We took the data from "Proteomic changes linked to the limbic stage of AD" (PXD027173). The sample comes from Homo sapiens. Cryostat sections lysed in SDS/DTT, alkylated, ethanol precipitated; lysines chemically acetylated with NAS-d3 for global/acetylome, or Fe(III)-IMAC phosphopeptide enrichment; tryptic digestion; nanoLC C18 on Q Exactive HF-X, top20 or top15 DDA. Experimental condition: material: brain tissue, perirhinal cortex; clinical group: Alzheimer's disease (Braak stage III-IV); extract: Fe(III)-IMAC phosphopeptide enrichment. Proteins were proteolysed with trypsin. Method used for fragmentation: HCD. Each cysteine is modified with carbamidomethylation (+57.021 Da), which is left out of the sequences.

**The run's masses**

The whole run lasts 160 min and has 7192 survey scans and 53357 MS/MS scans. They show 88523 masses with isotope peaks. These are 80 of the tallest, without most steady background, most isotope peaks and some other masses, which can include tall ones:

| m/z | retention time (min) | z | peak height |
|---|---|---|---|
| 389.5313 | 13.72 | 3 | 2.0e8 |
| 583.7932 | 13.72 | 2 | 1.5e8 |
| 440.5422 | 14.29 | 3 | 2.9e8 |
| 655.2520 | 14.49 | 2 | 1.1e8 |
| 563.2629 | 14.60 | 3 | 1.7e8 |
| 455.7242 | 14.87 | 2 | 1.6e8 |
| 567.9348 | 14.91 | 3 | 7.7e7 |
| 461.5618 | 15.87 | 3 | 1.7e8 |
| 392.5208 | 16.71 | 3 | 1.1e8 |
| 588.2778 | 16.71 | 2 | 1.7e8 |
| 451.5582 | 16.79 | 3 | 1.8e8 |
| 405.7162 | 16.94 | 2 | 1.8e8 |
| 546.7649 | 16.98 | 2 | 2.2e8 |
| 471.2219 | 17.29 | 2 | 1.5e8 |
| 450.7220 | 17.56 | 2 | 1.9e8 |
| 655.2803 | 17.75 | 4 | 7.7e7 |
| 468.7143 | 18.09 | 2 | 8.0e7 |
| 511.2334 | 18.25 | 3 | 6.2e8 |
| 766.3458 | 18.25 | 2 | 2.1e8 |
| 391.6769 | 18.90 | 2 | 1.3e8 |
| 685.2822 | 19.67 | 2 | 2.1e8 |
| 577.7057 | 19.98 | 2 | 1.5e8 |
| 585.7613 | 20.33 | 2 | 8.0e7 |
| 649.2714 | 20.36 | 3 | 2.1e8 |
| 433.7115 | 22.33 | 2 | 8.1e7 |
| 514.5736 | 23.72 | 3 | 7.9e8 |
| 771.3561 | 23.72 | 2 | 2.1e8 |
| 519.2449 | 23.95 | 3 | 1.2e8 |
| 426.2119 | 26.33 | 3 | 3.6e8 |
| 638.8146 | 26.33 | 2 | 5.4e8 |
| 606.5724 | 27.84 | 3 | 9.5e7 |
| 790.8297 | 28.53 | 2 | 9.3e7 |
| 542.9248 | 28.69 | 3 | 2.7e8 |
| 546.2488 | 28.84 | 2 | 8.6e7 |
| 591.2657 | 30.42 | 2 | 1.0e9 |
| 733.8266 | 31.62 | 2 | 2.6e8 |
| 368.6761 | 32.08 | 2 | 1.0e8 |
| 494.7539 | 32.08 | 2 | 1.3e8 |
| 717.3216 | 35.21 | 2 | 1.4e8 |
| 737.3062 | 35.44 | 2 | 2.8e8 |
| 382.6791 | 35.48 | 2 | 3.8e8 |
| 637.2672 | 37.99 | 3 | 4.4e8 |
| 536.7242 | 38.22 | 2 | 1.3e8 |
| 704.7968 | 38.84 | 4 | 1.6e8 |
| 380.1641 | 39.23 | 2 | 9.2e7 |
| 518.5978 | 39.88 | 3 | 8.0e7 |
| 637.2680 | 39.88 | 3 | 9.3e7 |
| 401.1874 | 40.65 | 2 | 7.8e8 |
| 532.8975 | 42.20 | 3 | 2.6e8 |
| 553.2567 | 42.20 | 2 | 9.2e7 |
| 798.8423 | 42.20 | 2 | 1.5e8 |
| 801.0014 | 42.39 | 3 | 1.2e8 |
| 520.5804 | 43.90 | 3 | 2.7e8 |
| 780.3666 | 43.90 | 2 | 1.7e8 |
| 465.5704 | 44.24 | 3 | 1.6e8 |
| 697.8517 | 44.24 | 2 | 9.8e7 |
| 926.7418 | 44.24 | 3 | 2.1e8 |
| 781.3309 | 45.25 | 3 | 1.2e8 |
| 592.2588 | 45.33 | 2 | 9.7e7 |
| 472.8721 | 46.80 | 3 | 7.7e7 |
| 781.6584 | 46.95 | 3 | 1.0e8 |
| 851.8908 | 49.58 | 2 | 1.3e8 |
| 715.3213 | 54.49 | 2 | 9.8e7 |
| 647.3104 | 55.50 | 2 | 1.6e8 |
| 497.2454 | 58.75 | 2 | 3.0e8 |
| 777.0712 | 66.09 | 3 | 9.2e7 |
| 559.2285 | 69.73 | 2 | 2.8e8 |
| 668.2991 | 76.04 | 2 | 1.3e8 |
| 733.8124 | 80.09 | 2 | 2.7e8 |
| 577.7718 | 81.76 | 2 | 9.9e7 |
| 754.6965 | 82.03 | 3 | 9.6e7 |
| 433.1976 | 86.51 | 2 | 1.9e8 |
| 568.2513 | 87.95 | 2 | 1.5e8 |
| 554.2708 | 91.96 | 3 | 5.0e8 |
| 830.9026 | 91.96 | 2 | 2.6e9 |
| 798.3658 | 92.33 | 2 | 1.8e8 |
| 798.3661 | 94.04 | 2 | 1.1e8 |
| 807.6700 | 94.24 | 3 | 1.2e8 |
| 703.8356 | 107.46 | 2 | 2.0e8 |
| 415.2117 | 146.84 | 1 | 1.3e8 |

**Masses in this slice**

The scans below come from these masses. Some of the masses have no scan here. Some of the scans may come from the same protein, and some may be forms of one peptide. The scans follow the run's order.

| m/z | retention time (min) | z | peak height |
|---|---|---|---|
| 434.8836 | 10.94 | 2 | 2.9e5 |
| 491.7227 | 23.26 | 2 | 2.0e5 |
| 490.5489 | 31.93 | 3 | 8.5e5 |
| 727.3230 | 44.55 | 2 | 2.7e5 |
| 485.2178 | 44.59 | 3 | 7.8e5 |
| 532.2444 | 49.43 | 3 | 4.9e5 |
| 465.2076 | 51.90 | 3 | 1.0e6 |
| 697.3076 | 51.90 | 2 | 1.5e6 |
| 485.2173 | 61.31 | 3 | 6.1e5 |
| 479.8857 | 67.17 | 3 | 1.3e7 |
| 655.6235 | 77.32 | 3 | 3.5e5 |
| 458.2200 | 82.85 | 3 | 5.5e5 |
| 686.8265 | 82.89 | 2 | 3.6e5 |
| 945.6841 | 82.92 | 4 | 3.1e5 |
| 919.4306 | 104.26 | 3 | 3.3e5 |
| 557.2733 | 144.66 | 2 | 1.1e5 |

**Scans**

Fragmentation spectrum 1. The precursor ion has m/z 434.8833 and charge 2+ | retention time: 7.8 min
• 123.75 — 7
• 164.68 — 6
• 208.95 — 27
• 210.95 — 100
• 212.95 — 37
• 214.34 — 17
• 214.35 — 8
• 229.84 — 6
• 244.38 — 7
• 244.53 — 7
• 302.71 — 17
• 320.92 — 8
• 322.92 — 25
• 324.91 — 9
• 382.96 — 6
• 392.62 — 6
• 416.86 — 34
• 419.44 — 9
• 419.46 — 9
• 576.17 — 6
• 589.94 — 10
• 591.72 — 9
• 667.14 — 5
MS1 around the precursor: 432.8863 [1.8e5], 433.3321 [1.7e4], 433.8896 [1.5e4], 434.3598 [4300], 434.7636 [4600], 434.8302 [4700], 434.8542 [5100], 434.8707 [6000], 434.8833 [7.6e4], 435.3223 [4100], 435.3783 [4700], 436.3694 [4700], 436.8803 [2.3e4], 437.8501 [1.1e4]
Interpretation: no confident match

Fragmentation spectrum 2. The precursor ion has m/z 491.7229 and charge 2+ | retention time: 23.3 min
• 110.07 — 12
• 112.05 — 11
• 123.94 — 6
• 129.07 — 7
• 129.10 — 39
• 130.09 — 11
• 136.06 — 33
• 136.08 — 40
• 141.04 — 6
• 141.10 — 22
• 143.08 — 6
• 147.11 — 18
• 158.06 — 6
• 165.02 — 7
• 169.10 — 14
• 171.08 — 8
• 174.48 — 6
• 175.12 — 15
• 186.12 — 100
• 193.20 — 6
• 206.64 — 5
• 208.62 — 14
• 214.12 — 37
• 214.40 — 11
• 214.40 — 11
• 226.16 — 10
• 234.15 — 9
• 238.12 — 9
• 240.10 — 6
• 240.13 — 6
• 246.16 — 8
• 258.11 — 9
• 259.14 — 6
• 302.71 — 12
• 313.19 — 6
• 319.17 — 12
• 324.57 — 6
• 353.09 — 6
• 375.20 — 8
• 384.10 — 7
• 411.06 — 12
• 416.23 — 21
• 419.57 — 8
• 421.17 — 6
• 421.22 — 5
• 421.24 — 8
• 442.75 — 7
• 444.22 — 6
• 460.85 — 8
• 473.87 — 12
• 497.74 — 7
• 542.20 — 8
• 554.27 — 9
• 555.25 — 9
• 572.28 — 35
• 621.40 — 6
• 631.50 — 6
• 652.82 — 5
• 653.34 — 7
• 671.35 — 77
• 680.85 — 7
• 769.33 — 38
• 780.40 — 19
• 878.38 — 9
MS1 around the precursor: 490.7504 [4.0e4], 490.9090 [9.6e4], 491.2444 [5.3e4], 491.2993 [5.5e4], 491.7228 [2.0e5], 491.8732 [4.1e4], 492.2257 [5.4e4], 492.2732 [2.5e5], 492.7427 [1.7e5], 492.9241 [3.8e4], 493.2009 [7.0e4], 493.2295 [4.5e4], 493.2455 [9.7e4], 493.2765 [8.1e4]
Interpretation: NVVQS[Phospho]EAR 99%
Ion assignments: 175.12 [y1], 246.16 [y2], 375.20 [y3], 542.20 [y4], 769.33 [y6], 214.12 [b2], 313.19 [b3], 444.22 [y4-H3PO4], 572.28 [y5-H3PO4], 671.35 [y6-H3PO4], 186.12 [a2]

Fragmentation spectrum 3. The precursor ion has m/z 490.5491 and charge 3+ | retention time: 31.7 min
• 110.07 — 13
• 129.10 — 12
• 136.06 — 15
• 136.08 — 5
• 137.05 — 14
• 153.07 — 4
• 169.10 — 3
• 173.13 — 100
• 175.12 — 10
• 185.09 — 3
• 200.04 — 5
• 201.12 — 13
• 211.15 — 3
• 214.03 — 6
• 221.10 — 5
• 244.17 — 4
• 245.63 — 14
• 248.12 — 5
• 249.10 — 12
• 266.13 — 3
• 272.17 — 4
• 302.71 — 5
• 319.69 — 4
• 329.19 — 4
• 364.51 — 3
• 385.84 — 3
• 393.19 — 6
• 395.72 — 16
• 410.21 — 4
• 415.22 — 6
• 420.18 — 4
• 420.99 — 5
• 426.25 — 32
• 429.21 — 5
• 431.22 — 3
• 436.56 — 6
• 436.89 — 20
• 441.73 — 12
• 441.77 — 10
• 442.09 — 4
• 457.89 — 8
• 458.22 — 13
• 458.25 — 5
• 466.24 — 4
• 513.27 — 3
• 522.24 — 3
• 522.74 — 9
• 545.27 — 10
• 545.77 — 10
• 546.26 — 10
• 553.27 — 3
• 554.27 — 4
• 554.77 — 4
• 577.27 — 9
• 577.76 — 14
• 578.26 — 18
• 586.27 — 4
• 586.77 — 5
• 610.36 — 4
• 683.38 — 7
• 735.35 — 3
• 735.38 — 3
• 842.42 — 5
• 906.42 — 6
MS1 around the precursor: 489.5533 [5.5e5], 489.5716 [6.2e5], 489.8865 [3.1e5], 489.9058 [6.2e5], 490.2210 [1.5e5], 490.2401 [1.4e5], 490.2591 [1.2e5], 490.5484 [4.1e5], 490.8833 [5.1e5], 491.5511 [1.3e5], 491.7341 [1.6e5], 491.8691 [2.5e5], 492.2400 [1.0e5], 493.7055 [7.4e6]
Interpretation: SIQHSIS[Phospho]M[Oxidation]PAM[Oxidation]R 95% or SIQHS[Phospho]ISM[Oxidation]PAM[Oxidation]R 5%
Same sequence; the site is what is uncertain.
Ion assignments (best match): 175.12 [y1], 393.19 [y3], 245.63 [y4(2+)], 201.12 [b2], 466.24 [b4], 553.27 [b5], 153.07 [y2-NH3(2+)], 329.19 [y3-CH4SO], 426.25 [y4-CH4SO], 906.42 [y8-H3PO4], 522.24 [y9-H3PO4(2+)], 586.27 [y10-H3PO4(2+)], 735.38 [b7-H3PO4], 173.13 [a2], 457.89 [p-H3PO4(3+)], 110.07 [immonium H], 458.22 [p-H3PO4(3+) iso1], 586.77 [y10-H3PO4(2+) iso1]

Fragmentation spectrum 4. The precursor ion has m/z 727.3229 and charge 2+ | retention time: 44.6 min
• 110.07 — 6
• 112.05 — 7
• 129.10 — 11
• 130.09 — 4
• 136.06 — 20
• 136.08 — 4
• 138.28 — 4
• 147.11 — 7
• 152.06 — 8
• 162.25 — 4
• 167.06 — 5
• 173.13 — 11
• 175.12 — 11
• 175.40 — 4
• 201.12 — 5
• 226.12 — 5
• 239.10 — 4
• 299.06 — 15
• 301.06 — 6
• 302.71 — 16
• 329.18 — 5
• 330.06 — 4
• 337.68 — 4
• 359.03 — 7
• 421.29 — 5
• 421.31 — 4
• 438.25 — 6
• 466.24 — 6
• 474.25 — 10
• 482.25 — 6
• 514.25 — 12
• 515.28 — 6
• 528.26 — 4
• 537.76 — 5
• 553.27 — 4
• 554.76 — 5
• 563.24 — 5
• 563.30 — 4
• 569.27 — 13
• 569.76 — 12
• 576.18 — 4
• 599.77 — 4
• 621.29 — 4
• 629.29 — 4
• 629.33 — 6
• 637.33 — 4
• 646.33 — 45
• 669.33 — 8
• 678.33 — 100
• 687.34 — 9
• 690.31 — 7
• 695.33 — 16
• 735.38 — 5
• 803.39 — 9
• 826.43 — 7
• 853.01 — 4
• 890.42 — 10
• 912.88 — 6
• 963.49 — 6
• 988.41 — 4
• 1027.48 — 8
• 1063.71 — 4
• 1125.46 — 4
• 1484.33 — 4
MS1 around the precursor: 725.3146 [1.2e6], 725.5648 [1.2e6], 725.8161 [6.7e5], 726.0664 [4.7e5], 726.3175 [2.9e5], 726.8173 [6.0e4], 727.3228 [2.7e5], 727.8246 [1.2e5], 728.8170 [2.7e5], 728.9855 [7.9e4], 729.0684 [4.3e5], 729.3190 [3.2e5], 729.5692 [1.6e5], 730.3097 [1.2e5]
Relative to scan 3, the neutral mass is about 15.99 Da lighter. Shared peaks include that scan's b2, b4, b5 and y1.
Interpretation: SIQHSIS[Phospho]M[Oxidation]PAMR 95%
Ion assignments: 175.12 [y1], 474.25 [y4], 621.29 [y5], 988.41 [y8], 1125.46 [y9], 563.24 [y9(2+)], 201.12 [b2], 329.18 [b3], 466.24 [b4], 553.27 [b5], 690.31 [y6-H3PO4], 803.39 [y7-H3PO4], 890.42 [y8-H3PO4], 1027.48 [y9-H3PO4], 514.25 [y9-H3PO4(2+)], 735.38 [b7-H3PO4], 173.13 [a2], 438.25 [a4], 678.33 [p-H3PO4(2+)], 695.33 [p-CH4SO(2+)], 110.07 [immonium H]

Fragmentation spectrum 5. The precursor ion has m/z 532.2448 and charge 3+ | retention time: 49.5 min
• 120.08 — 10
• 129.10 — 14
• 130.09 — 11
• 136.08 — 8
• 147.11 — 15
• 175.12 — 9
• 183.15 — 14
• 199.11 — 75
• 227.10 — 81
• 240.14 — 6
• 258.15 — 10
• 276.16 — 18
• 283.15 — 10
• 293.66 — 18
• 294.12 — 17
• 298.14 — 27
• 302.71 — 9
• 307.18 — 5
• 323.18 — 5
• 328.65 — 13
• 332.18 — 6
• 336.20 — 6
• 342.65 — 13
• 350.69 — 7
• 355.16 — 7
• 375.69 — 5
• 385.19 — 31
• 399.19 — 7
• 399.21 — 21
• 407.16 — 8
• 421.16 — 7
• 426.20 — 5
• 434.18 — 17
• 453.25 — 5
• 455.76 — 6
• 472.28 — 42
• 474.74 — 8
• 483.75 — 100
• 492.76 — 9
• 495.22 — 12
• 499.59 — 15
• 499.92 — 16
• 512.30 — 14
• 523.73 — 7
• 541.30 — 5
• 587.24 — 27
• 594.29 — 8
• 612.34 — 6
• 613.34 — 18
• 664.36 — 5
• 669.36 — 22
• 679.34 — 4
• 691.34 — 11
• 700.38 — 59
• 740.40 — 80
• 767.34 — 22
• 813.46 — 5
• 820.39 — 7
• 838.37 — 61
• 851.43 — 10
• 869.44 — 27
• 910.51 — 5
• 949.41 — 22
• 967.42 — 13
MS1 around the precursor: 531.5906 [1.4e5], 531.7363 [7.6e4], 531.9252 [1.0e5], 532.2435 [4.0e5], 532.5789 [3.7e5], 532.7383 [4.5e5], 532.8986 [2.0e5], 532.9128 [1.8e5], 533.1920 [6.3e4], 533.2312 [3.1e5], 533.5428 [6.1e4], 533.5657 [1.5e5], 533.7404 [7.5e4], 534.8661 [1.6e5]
Interpretation: DEREGPINAES[Phospho]LGK 90%
Ion assignments: 147.11 [y1], 587.24 [b5], 294.12 [b5(2+)], 342.65 [b6(2+)], 399.19 [b7(2+)], 129.10 [y1-H2O], 130.09 [y1-NH3], 258.15 [y5-H3PO4(2+)], 293.66 [y6-H3PO4(2+)], 691.34 [y13-H3PO4(2+)], 499.59 [p-H3PO4(3+)], 499.92 [p-H3PO4(3+) iso1]

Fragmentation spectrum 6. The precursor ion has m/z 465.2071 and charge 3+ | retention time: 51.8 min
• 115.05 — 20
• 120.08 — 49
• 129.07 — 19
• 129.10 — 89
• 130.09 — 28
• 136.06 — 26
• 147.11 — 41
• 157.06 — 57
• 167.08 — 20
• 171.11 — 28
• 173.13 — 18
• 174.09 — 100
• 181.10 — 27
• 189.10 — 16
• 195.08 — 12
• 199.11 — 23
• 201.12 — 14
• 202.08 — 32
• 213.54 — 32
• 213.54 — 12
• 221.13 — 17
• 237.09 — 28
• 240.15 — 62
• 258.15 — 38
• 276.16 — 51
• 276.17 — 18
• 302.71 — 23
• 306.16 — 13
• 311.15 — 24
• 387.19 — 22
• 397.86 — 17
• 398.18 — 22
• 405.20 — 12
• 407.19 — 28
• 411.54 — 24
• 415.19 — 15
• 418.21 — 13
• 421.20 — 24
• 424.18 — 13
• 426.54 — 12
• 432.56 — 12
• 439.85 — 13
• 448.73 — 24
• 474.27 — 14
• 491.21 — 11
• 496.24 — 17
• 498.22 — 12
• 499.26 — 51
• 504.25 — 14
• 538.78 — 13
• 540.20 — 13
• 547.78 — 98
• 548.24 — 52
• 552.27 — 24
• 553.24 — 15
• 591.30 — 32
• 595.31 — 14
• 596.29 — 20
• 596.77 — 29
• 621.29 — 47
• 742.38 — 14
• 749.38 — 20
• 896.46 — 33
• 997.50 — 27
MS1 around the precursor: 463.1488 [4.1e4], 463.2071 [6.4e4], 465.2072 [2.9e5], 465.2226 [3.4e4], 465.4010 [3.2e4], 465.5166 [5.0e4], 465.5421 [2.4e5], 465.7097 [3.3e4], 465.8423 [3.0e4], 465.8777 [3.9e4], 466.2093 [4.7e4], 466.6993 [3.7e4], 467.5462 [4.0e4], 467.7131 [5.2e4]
Interpretation: NSPTFKS[Phospho]FEEK 99%
Ion assignments: 147.11 [y1], 276.16 [y2], 405.20 [y3], 552.27 [y4], 424.18 [y6(2+)], 548.24 [y8(2+)], 596.77 [y9(2+)], 398.18 [y9(3+)], 202.08 [b2], 129.10 [y1-H2O], 130.09 [y1-NH3], 258.15 [y2-H2O], 387.19 [y3-H2O], 621.29 [y5-H3PO4], 311.15 [y5-H3PO4(2+)], 749.38 [y6-H3PO4], 896.46 [y7-H3PO4], 448.73 [y7-H3PO4(2+)], 997.50 [y8-H3PO4], 499.26 [y8-H3PO4(2+)], 547.78 [y9-H3PO4(2+)], 591.30 [y10-H3PO4(2+)], 174.09 [a2], 171.11 [internal PT-CO], 181.10 [internal PT-H2O], 199.11 [internal PT], 276.17 [internal FK], 474.27 [internal PTFK], 120.08 [immonium F]

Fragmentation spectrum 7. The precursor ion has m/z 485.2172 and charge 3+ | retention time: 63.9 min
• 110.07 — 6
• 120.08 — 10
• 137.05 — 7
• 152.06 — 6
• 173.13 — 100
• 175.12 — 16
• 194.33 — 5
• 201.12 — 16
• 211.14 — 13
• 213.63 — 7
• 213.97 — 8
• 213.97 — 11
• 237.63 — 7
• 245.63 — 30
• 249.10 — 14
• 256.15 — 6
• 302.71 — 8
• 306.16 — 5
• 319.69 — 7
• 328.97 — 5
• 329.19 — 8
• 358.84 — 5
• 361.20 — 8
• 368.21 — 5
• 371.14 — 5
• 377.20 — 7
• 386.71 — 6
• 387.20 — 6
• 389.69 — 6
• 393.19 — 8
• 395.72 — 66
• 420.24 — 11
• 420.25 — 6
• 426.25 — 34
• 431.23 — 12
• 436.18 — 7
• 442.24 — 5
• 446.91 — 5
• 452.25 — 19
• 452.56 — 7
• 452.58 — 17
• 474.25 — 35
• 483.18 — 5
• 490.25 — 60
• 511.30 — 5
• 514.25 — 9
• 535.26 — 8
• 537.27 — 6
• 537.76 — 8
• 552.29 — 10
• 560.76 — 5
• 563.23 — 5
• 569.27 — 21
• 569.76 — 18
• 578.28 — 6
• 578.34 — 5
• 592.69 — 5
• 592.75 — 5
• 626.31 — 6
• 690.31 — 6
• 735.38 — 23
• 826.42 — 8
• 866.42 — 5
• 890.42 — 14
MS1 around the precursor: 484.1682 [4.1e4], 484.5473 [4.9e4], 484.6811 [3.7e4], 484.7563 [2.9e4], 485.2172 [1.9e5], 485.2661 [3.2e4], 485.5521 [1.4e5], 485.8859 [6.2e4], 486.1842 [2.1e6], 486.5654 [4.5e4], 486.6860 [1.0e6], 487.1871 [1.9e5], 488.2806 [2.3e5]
Interpretation: SIQHS[Phospho]ISMPAM[Oxidation]R 40% or SIQHSIS[Phospho]M[Oxidation]PAMR 40% or SIQHS[Phospho]ISM[Oxidation]PAMR 20%
Same sequence; the site is what is uncertain.
Ion assignments (best match): 175.12 [y1], 393.19 [y3], 490.25 [y4], 245.63 [y4(2+)], 563.23 [y9(2+)], 201.12 [b2], 329.19 [y3-CH4SO], 426.25 [y4-CH4SO], 213.63 [y4-CH4SO(2+)], 690.31 [y6-H2O], 890.42 [y8-H3PO4], 514.25 [y9-H3PO4(2+)], 578.28 [y10-H3PO4(2+)], 535.26 [b5-H3PO4], 735.38 [b7-H3PO4], 866.42 [b8-H3PO4], 173.13 [a2], 452.56 [p-H3PO4(3+)], 110.07 [immonium H]

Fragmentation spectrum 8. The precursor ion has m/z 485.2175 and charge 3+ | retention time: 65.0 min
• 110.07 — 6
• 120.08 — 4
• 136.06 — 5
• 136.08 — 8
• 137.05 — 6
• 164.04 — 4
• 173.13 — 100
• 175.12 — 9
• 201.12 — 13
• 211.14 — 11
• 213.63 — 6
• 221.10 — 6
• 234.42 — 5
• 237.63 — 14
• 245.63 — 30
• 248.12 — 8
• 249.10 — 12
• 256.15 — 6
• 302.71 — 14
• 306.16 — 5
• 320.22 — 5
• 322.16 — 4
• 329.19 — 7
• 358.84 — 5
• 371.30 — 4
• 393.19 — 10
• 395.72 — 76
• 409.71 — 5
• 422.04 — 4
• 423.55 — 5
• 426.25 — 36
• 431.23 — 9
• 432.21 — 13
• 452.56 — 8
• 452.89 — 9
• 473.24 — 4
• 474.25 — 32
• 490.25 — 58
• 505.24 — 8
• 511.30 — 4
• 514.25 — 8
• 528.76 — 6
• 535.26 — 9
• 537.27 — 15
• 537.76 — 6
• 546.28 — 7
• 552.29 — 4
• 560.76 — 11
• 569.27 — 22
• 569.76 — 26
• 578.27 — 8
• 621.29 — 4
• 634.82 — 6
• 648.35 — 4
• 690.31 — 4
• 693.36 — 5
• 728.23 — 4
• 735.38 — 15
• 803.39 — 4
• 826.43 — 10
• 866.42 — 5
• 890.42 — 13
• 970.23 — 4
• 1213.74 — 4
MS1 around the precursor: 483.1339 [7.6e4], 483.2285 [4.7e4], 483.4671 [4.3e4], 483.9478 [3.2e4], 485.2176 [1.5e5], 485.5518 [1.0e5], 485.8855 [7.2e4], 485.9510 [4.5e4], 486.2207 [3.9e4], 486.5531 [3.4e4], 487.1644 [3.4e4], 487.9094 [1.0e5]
Same neutral mass as scan 4, at another charge, but 20 min later. A modification may sit on another residue here, which would move the fragments between the two sites. Recurring here: scan 4's b2, y1 and y5.
Interpretation: SIQHSIS[Phospho]MPAM[Oxidation]R 85% or SIQHS[Phospho]ISMPAM[Oxidation]R 15%
Same sequence; the site is what is uncertain.
Ion assignments (best match): 175.12 [y1], 322.16 [y2], 393.19 [y3], 490.25 [y4], 245.63 [y4(2+)], 621.29 [y5], 201.12 [b2], 329.19 [y3-CH4SO], 426.25 [y4-CH4SO], 213.63 [y4-CH4SO(2+)], 690.31 [y6-H3PO4], 803.39 [y7-H3PO4], 890.42 [y8-H3PO4], 514.25 [y9-H3PO4(2+)], 578.27 [y10-H3PO4(2+)], 634.82 [y11-H3PO4(2+)], 535.26 [b5-H2O], 648.35 [b6-H2O], 735.38 [b7-H3PO4], 866.42 [b8-H3PO4], 173.13 [a2], 452.56 [p-H3PO4(3+)], 110.07 [immonium H], 452.89 [p-H3PO4(3+) iso1]

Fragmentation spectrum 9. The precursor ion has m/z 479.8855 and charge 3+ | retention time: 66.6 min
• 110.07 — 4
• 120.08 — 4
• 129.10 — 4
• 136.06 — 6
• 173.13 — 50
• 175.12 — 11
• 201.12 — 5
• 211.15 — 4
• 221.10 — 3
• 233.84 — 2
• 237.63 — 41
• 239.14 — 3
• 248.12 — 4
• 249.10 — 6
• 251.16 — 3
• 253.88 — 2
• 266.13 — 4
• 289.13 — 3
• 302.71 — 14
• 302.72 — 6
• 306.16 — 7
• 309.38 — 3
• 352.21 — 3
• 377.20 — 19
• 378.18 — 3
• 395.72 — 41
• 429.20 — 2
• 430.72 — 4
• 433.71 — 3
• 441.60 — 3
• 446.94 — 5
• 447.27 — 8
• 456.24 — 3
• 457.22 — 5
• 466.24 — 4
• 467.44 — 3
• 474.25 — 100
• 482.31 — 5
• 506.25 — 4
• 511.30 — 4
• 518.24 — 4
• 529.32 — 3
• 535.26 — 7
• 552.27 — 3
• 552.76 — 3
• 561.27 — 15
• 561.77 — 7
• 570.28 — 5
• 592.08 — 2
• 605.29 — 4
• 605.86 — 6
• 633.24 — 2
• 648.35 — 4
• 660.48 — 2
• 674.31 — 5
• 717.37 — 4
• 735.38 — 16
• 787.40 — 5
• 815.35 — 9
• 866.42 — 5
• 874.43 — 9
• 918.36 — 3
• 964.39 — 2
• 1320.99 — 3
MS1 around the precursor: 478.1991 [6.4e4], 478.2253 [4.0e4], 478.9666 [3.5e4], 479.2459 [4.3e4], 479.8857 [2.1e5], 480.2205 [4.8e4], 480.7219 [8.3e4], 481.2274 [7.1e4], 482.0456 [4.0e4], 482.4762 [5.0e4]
Relative to scan 8, this peptide measures about 16.00 Da lighter. Recurring here: that scan's b2 and y1. Shifted by that mass, divided by the ion's charge: that scan's y2 to 306.16, y3 to 377.20, y4 to 474.25, y4(2+) to 237.63, y5 to 605.29.
Interpretation: SIQHS[Phospho]ISMPAMR 70% or SIQHSIS[Phospho]MPAMR 30%
Same sequence; the site is what is uncertain.
Ion assignments (best match): 175.12 [y1], 306.16 [y2], 377.20 [y3], 474.25 [y4], 237.63 [y4(2+)], 605.29 [y5], 201.12 [b2], 466.24 [b4], 633.24 [b5], 964.39 [b8], 289.13 [y2-NH3], 456.24 [y4-H2O], 457.22 [y4-NH3], 674.31 [y6-H2O], 787.40 [y7-H2O], 874.43 [y8-H3PO4], 506.25 [y9-H3PO4(2+)], 570.28 [y10-H3PO4(2+)], 535.26 [b5-H3PO4], 648.35 [b6-H3PO4], 735.38 [b7-H3PO4], 815.35 [b7-H2O], 866.42 [b8-H3PO4], 433.71 [b8-H3PO4(2+)], 173.13 [a2], 266.13 [internal QH], 110.07 [immonium H]

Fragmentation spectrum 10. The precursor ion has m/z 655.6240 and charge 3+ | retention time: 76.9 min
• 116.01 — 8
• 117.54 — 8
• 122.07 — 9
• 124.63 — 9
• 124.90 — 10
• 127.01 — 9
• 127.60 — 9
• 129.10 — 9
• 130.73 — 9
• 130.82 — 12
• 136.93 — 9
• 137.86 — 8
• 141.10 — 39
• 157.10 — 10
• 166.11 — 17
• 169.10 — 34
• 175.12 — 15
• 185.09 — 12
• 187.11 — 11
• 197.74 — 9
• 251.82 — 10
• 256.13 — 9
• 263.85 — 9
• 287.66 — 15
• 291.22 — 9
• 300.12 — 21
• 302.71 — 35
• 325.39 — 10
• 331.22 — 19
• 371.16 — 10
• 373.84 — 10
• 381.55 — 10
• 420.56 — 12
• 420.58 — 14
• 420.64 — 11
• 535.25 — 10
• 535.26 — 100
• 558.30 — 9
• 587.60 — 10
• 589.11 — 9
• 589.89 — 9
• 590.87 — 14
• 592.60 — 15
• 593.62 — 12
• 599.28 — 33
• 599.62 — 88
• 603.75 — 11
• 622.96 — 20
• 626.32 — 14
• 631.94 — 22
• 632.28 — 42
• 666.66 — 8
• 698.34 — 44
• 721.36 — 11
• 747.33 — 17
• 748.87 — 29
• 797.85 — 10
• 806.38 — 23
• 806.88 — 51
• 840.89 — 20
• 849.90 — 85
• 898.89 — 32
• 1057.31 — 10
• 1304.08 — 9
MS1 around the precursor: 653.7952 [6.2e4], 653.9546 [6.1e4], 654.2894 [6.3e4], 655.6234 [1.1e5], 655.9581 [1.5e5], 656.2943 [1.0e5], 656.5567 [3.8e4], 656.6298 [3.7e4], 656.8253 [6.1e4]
Interpretation: APSDTGSLS[Phospho]PPWDQDRR 98%
Ion assignments: 175.12 [y1], 331.22 [y2], 166.11 [y2(2+)], 287.66 [y4(2+)], 535.26 [y8(2+)], 747.33 [y12(2+)], 797.85 [y13(2+)], 898.89 [y15(2+)], 631.94 [y16(3+)], 169.10 [b2], 256.13 [b3], 371.16 [b4], 626.32 [y10-H3PO4(2+)], 698.34 [y12-H3PO4(2+)], 748.87 [y13-H3PO4(2+)], 806.38 [y14-H3PO4(2+)], 849.90 [y15-H3PO4(2+)], 141.10 [a2], 622.96 [p-H3PO4(3+)], 157.10 [internal PS-CO], 185.09 [internal PS], 300.12 [internal PSD], 632.28 [y16(3+) iso1]

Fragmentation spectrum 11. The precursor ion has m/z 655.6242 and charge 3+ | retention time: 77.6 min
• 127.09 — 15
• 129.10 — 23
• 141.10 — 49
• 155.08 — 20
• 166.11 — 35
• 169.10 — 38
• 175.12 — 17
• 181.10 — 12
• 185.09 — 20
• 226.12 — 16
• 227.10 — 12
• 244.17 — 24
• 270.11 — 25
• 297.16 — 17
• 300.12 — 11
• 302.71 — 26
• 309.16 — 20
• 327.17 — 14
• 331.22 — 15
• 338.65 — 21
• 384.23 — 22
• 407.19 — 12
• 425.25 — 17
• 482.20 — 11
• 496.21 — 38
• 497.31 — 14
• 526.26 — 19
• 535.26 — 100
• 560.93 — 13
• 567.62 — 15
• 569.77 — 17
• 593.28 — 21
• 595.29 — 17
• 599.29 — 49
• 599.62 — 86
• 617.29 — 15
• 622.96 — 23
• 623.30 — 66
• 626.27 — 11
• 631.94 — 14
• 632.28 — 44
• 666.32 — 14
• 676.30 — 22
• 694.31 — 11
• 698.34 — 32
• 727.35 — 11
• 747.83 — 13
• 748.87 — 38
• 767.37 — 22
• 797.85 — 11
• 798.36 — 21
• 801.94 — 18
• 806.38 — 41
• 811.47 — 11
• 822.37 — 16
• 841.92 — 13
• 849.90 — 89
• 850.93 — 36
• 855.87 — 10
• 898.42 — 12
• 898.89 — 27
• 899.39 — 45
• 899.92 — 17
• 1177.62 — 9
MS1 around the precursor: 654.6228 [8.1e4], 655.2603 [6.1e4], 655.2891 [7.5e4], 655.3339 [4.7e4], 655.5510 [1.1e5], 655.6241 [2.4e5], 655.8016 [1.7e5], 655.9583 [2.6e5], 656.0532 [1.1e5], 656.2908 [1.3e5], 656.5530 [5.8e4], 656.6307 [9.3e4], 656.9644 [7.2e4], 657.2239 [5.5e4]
Same precursor as scan 10. Recurring here: that scan's b2, y1, y2, y2(2+), y8(2+), y13(2+), y15(2+) and y16(3+).
Interpretation: APSDTGSLS[Phospho]PPWDQDRR 95%
Ion assignments: 175.12 [y1], 331.22 [y2], 166.11 [y2(2+)], 535.26 [y8(2+)], 797.85 [y13(2+)], 898.89 [y15(2+)], 631.94 [y16(3+)], 169.10 [b2], 526.26 [y8-H2O(2+)], 569.77 [y9-H3PO4(2+)], 698.34 [y12-H3PO4(2+)], 748.87 [y13-H3PO4(2+)], 806.38 [y14-H3PO4(2+)], 849.90 [y15-H3PO4(2+)], 898.42 [y16-H3PO4(2+)], 798.36 [b9-H3PO4], 141.10 [a2], 622.96 [p-H3PO4(3+)], 300.12 [internal PSD], 899.39 [y15(2+) iso1]

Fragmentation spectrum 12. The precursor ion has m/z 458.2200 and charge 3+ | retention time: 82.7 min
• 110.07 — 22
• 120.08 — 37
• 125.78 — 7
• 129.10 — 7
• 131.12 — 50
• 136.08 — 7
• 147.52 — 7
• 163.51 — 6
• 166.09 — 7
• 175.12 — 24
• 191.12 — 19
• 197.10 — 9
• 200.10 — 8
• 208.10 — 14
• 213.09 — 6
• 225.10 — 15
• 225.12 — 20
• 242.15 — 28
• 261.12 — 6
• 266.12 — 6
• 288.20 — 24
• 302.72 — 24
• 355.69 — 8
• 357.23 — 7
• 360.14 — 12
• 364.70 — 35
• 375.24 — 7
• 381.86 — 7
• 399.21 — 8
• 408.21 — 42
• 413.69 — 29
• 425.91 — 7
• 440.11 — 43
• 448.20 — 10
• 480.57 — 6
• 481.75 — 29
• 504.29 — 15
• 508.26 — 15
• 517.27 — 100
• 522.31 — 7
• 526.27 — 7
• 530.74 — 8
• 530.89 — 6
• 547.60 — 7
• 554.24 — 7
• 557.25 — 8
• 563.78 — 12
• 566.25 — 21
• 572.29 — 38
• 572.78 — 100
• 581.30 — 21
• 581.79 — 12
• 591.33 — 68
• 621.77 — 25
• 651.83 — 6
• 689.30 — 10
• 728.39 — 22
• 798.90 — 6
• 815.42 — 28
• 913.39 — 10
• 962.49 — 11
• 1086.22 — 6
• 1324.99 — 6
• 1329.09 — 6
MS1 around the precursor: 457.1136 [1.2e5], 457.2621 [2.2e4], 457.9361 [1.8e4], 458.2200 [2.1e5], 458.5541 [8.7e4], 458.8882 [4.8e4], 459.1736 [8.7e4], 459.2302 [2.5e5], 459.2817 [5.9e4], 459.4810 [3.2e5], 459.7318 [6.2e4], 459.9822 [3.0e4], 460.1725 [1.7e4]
Interpretation: LQAFSHS[Phospho]FSIR 90% or LQAFSHSFS[Phospho]IR 10%
Same sequence; the site is what is uncertain.
Ion assignments (best match): 175.12 [y1], 288.20 [y2], 375.24 [y3], 522.31 [y4], 689.30 [y5], 413.69 [y6(2+)], 913.39 [y7], 530.74 [y8(2+)], 566.25 [y9(2+)], 242.15 [b2], 357.23 [y3-H2O], 504.29 [y4-H2O], 591.33 [y5-H3PO4], 728.39 [y6-H3PO4], 364.70 [y6-H3PO4(2+)], 815.42 [y7-H3PO4], 408.21 [y7-H3PO4(2+)], 448.20 [y7-H2O(2+)], 962.49 [y8-H3PO4], 481.75 [y8-H3PO4(2+)], 517.27 [y9-H3PO4(2+)], 557.25 [y9-H2O(2+)], 581.30 [y10-H3PO4(2+)], 621.77 [y10-NH3(2+)], 225.12 [b2-NH3], 197.10 [internal SH-CO], 200.10 [internal QA], 225.10 [internal SH], 110.07 [immonium H], 120.08 [immonium F]

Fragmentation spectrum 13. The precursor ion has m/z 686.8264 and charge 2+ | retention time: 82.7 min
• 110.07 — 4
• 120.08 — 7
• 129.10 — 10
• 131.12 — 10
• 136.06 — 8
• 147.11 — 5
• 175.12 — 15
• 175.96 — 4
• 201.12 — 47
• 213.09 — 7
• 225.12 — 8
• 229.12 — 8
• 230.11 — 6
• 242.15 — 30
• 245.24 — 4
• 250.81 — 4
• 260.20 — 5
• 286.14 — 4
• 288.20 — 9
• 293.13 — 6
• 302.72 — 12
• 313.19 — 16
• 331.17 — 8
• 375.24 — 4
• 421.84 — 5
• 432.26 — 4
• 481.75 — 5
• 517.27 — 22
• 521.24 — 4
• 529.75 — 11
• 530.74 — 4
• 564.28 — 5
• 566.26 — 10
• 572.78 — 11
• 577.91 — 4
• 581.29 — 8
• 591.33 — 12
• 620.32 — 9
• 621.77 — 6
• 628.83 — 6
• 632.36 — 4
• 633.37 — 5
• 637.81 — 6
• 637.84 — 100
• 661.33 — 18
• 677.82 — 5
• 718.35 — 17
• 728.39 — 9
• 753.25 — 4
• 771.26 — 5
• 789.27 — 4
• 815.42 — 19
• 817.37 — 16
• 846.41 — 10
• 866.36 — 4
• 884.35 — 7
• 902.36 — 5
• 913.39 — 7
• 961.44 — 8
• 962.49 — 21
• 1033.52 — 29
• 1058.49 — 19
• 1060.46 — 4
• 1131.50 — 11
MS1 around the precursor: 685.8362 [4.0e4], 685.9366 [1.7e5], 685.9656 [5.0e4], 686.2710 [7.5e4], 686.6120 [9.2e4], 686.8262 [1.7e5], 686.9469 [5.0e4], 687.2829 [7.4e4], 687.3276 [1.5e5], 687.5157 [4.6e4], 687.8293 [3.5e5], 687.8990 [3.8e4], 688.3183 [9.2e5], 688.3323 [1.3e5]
Same neutral mass as scan 12, at another charge and at about the same time. Shared peaks include scan 12's b2, y1, y2, y3, y7, y8(2+) and y9(2+).
Interpretation: LQAFSHS[Phospho]FSIR 95%
Ion assignments: 175.12 [y1], 288.20 [y2], 375.24 [y3], 913.39 [y7], 1060.46 [y8], 530.74 [y8(2+)], 1131.50 [y9], 566.26 [y9(2+)], 242.15 [b2], 313.19 [b3], 591.33 [y5-H3PO4], 728.39 [y6-H3PO4], 815.42 [y7-H3PO4], 962.49 [y8-H3PO4], 481.75 [y8-H3PO4(2+)], 1033.52 [y9-H3PO4], 517.27 [y9-H3PO4(2+)], 581.29 [y10-H3PO4(2+)], 621.77 [y10-NH3(2+)], 225.12 [b2-NH3], 637.84 [p-H3PO4(2+)], 677.82 [p-H2O(2+)], 201.12 [internal SI], 110.07 [immonium H], 120.08 [immonium F]

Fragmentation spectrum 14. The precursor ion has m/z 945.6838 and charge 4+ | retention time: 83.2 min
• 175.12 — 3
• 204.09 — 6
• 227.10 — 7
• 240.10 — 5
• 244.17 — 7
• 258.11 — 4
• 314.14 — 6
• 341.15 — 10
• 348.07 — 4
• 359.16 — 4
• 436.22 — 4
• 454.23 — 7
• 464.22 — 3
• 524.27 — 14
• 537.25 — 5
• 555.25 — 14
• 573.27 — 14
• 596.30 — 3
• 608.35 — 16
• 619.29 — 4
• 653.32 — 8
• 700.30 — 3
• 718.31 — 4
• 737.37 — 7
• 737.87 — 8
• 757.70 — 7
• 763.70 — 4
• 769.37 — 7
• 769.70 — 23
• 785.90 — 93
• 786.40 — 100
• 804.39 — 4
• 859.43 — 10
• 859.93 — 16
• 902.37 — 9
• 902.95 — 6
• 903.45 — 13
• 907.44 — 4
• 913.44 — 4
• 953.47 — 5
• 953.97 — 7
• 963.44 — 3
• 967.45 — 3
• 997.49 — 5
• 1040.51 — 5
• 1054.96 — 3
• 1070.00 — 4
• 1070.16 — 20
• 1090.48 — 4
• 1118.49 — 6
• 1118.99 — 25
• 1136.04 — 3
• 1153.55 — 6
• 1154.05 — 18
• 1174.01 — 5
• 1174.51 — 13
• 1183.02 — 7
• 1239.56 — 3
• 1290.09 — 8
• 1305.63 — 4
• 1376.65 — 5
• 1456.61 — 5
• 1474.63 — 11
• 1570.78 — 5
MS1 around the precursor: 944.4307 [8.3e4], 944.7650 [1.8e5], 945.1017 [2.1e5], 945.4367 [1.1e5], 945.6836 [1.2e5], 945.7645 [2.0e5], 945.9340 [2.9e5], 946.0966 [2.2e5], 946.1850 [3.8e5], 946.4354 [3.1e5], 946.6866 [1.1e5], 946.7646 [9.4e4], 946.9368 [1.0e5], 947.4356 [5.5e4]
Interpretation: AGQGTSAPPEAS[Phospho]PTAAPESSTSFPPAPTSGMSHPPPAAR 80% or AGQGTSAPPEASPT[Phospho]AAPESSTSFPPAPTSGMSHPPPAAR 10%
Same sequence; the site is what is uncertain.
Ion assignments (best match): 175.12 [y1], 608.35 [y6], 1305.63 [y13], 653.32 [y13(2+)], 737.37 [y15(2+)], 1570.78 [y16], 785.90 [y16(2+)], 524.27 [y16(3+)], 859.43 [y17(2+)], 902.95 [y18(2+)], 953.47 [y19(2+)], 1040.51 [y21(2+)], 1153.55 [y23(2+)], 769.37 [y23(3+)], 573.27 [b7], 967.45 [b11], 1474.63 [b16], 240.10 [b3-NH3], 555.25 [b7-H2O], 1456.61 [b16-H2O], 314.14 [internal PES], 454.23 [internal PAPTS], 737.87 [y15(2+) iso1], 786.40 [y16(2+) iso1], 859.93 [y17(2+) iso1], 953.97 [y19(2+) iso1]

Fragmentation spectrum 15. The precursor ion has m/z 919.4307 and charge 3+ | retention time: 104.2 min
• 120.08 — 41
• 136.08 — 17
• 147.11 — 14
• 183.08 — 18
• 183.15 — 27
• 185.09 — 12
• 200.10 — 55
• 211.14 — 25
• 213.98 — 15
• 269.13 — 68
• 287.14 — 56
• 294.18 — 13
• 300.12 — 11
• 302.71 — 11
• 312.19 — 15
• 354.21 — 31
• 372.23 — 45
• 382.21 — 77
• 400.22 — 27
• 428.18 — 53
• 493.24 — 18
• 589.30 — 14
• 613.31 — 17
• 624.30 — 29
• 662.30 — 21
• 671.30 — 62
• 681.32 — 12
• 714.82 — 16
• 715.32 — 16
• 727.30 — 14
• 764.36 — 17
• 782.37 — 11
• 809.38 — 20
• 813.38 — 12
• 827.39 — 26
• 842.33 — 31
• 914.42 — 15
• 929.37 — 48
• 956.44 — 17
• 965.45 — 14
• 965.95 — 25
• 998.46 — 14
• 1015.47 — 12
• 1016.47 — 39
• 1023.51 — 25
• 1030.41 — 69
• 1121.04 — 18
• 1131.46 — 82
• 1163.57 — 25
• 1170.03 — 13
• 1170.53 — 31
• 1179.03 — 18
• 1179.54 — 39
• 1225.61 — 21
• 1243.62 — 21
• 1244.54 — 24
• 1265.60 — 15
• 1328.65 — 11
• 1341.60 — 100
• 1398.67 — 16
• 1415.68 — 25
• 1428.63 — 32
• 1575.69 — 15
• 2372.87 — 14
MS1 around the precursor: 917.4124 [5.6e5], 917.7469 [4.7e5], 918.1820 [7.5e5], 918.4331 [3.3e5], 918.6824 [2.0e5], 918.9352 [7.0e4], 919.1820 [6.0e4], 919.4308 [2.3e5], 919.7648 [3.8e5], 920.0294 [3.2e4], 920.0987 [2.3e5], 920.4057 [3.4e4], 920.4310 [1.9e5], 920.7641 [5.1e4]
Interpretation: AQSLPSDQPVGTFSPLTTSDTSS[Phospho]PQK 85% or AQSLPSDQPVGTFSPLTTSDTS[Phospho]SPQK 10%
Same sequence; the site is what is uncertain.
Ion assignments (best match): 147.11 [y1], 372.23 [y3], 727.30 [y6], 842.33 [y7], 929.37 [y8], 1030.41 [y9], 1131.46 [y10], 1244.54 [y11], 1341.60 [y12], 671.30 [y12(2+)], 1428.63 [y13], 714.82 [y13(2+)], 1575.69 [y14], 965.45 [y18(2+)], 1179.03 [y22(2+)], 200.10 [b2], 287.14 [b3], 400.22 [b4], 827.39 [b8], 1023.51 [b10], 1328.65 [b13], 1415.68 [b14], 354.21 [y3-H2O], 1243.62 [y12-H3PO4], 662.30 [y12-H2O(2+)], 956.44 [y18-H2O(2+)], 1170.03 [y22-H2O(2+)], 1170.53 [y22-NH3(2+)], 183.08 [b2-NH3], 269.13 [b3-H2O], 382.21 [b4-H2O], 681.32 [b7-H2O], 809.38 [b8-H2O], 1163.57 [b12-H2O], 1398.67 [b14-NH3], 183.15 [internal LP-CO], 185.09 [internal PS], 211.14 [internal LP], 294.18 [internal PLT-H2O], 300.12 [internal PSD], 312.19 [internal PLT], 428.18 [internal PSDQ], 589.30 [internal PVGTFS], 624.30 [internal PSDQPV], 120.08 [immonium F], 715.32 [y13(2+) iso1], 965.95 [y18(2+) iso1], 1179.54 [y22(2+) iso1]

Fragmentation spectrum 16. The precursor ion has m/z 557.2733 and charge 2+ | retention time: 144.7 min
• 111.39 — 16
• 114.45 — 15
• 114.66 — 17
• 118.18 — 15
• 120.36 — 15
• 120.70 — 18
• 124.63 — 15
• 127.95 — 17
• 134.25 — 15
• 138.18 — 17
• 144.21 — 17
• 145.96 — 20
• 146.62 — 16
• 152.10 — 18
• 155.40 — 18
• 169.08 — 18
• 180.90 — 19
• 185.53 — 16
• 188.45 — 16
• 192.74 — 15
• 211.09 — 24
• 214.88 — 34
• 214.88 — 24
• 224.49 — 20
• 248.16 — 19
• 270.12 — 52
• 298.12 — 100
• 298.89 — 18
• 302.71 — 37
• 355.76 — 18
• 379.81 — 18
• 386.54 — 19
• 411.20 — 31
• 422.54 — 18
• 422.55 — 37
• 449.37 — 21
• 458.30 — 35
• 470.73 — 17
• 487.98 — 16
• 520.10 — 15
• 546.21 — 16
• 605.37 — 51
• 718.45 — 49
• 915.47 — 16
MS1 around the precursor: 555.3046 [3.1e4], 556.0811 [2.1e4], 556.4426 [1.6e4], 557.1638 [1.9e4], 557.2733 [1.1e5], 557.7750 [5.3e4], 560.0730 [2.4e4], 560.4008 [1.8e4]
Interpretation: [Acetyl]-S[Phospho]WLFPLTK 99%
Ion assignments: 248.16 [y2], 458.30 [y4], 605.37 [y5], 718.45 [y6], 298.12 [b2-H3PO4], 411.20 [b3-H3PO4]

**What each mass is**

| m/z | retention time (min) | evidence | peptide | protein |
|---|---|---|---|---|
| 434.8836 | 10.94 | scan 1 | unknown | - |
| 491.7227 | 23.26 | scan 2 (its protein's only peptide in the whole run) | NVVQS[Phospho]EAR | METTL13 (rests on one peptide) |
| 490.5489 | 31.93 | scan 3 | SIQHSIS[Phospho]M[Oxidation]PAM[Oxidation]R (site uncertain) | TPD52 (or a close relative) |
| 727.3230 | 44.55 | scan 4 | SIQHSIS[Phospho]M[Oxidation]PAMR | TPD52 (or a close relative) |
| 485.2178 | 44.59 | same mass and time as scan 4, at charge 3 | SIQHSIS[Phospho]M[Oxidation]PAMR | TPD52 (or a close relative) |
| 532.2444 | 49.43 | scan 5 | DEREGPINAES[Phospho]LGK | SUCO |
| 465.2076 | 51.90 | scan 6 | NSPTFKS[Phospho]FEEK | TPD52 (or a close relative) |
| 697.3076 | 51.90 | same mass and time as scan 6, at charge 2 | NSPTFKS[Phospho]FEEK | TPD52 (or a close relative) |
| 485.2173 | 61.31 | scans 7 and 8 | SIQHSIS[Phospho]MPAM[Oxidation]R (site uncertain) | TPD52 (or a close relative) |
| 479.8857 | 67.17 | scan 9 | SIQHS[Phospho]ISMPAMR (site uncertain) | TPD52 (or a close relative) |
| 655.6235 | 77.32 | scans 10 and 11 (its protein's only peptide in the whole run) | APSDTGSLS[Phospho]PPWDQDRR | MIA2 (rests on one peptide) |
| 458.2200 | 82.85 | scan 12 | LQAFSHS[Phospho]FSIR (site uncertain) | TPD52 |
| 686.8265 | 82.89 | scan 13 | LQAFSHS[Phospho]FSIR | TPD52 |
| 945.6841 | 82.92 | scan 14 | AGQGTSAPPEAS[Phospho]PTAAPESSTSFPPAPTSGMSHPPPAAR (site uncertain) | RAD23A |
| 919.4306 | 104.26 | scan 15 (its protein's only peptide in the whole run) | AQSLPSDQPVGTFSPLTTSDTSS[Phospho]PQK (site uncertain) | PAK6 (rests on one peptide) |
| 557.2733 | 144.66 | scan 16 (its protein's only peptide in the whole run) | [Acetyl]-S[Phospho]WLFPLTK | VPS37A (rests on one peptide) |

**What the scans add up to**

- Scans 3, 4, 6, 7, 8, 9, 12 and 13: 3 peptides of Isoform 4 of Tumor protein D52 (TPD52, P55327-4). These scans cover residues 130-163 of its 207 residues. 2 of the peptides could also come from a close relative.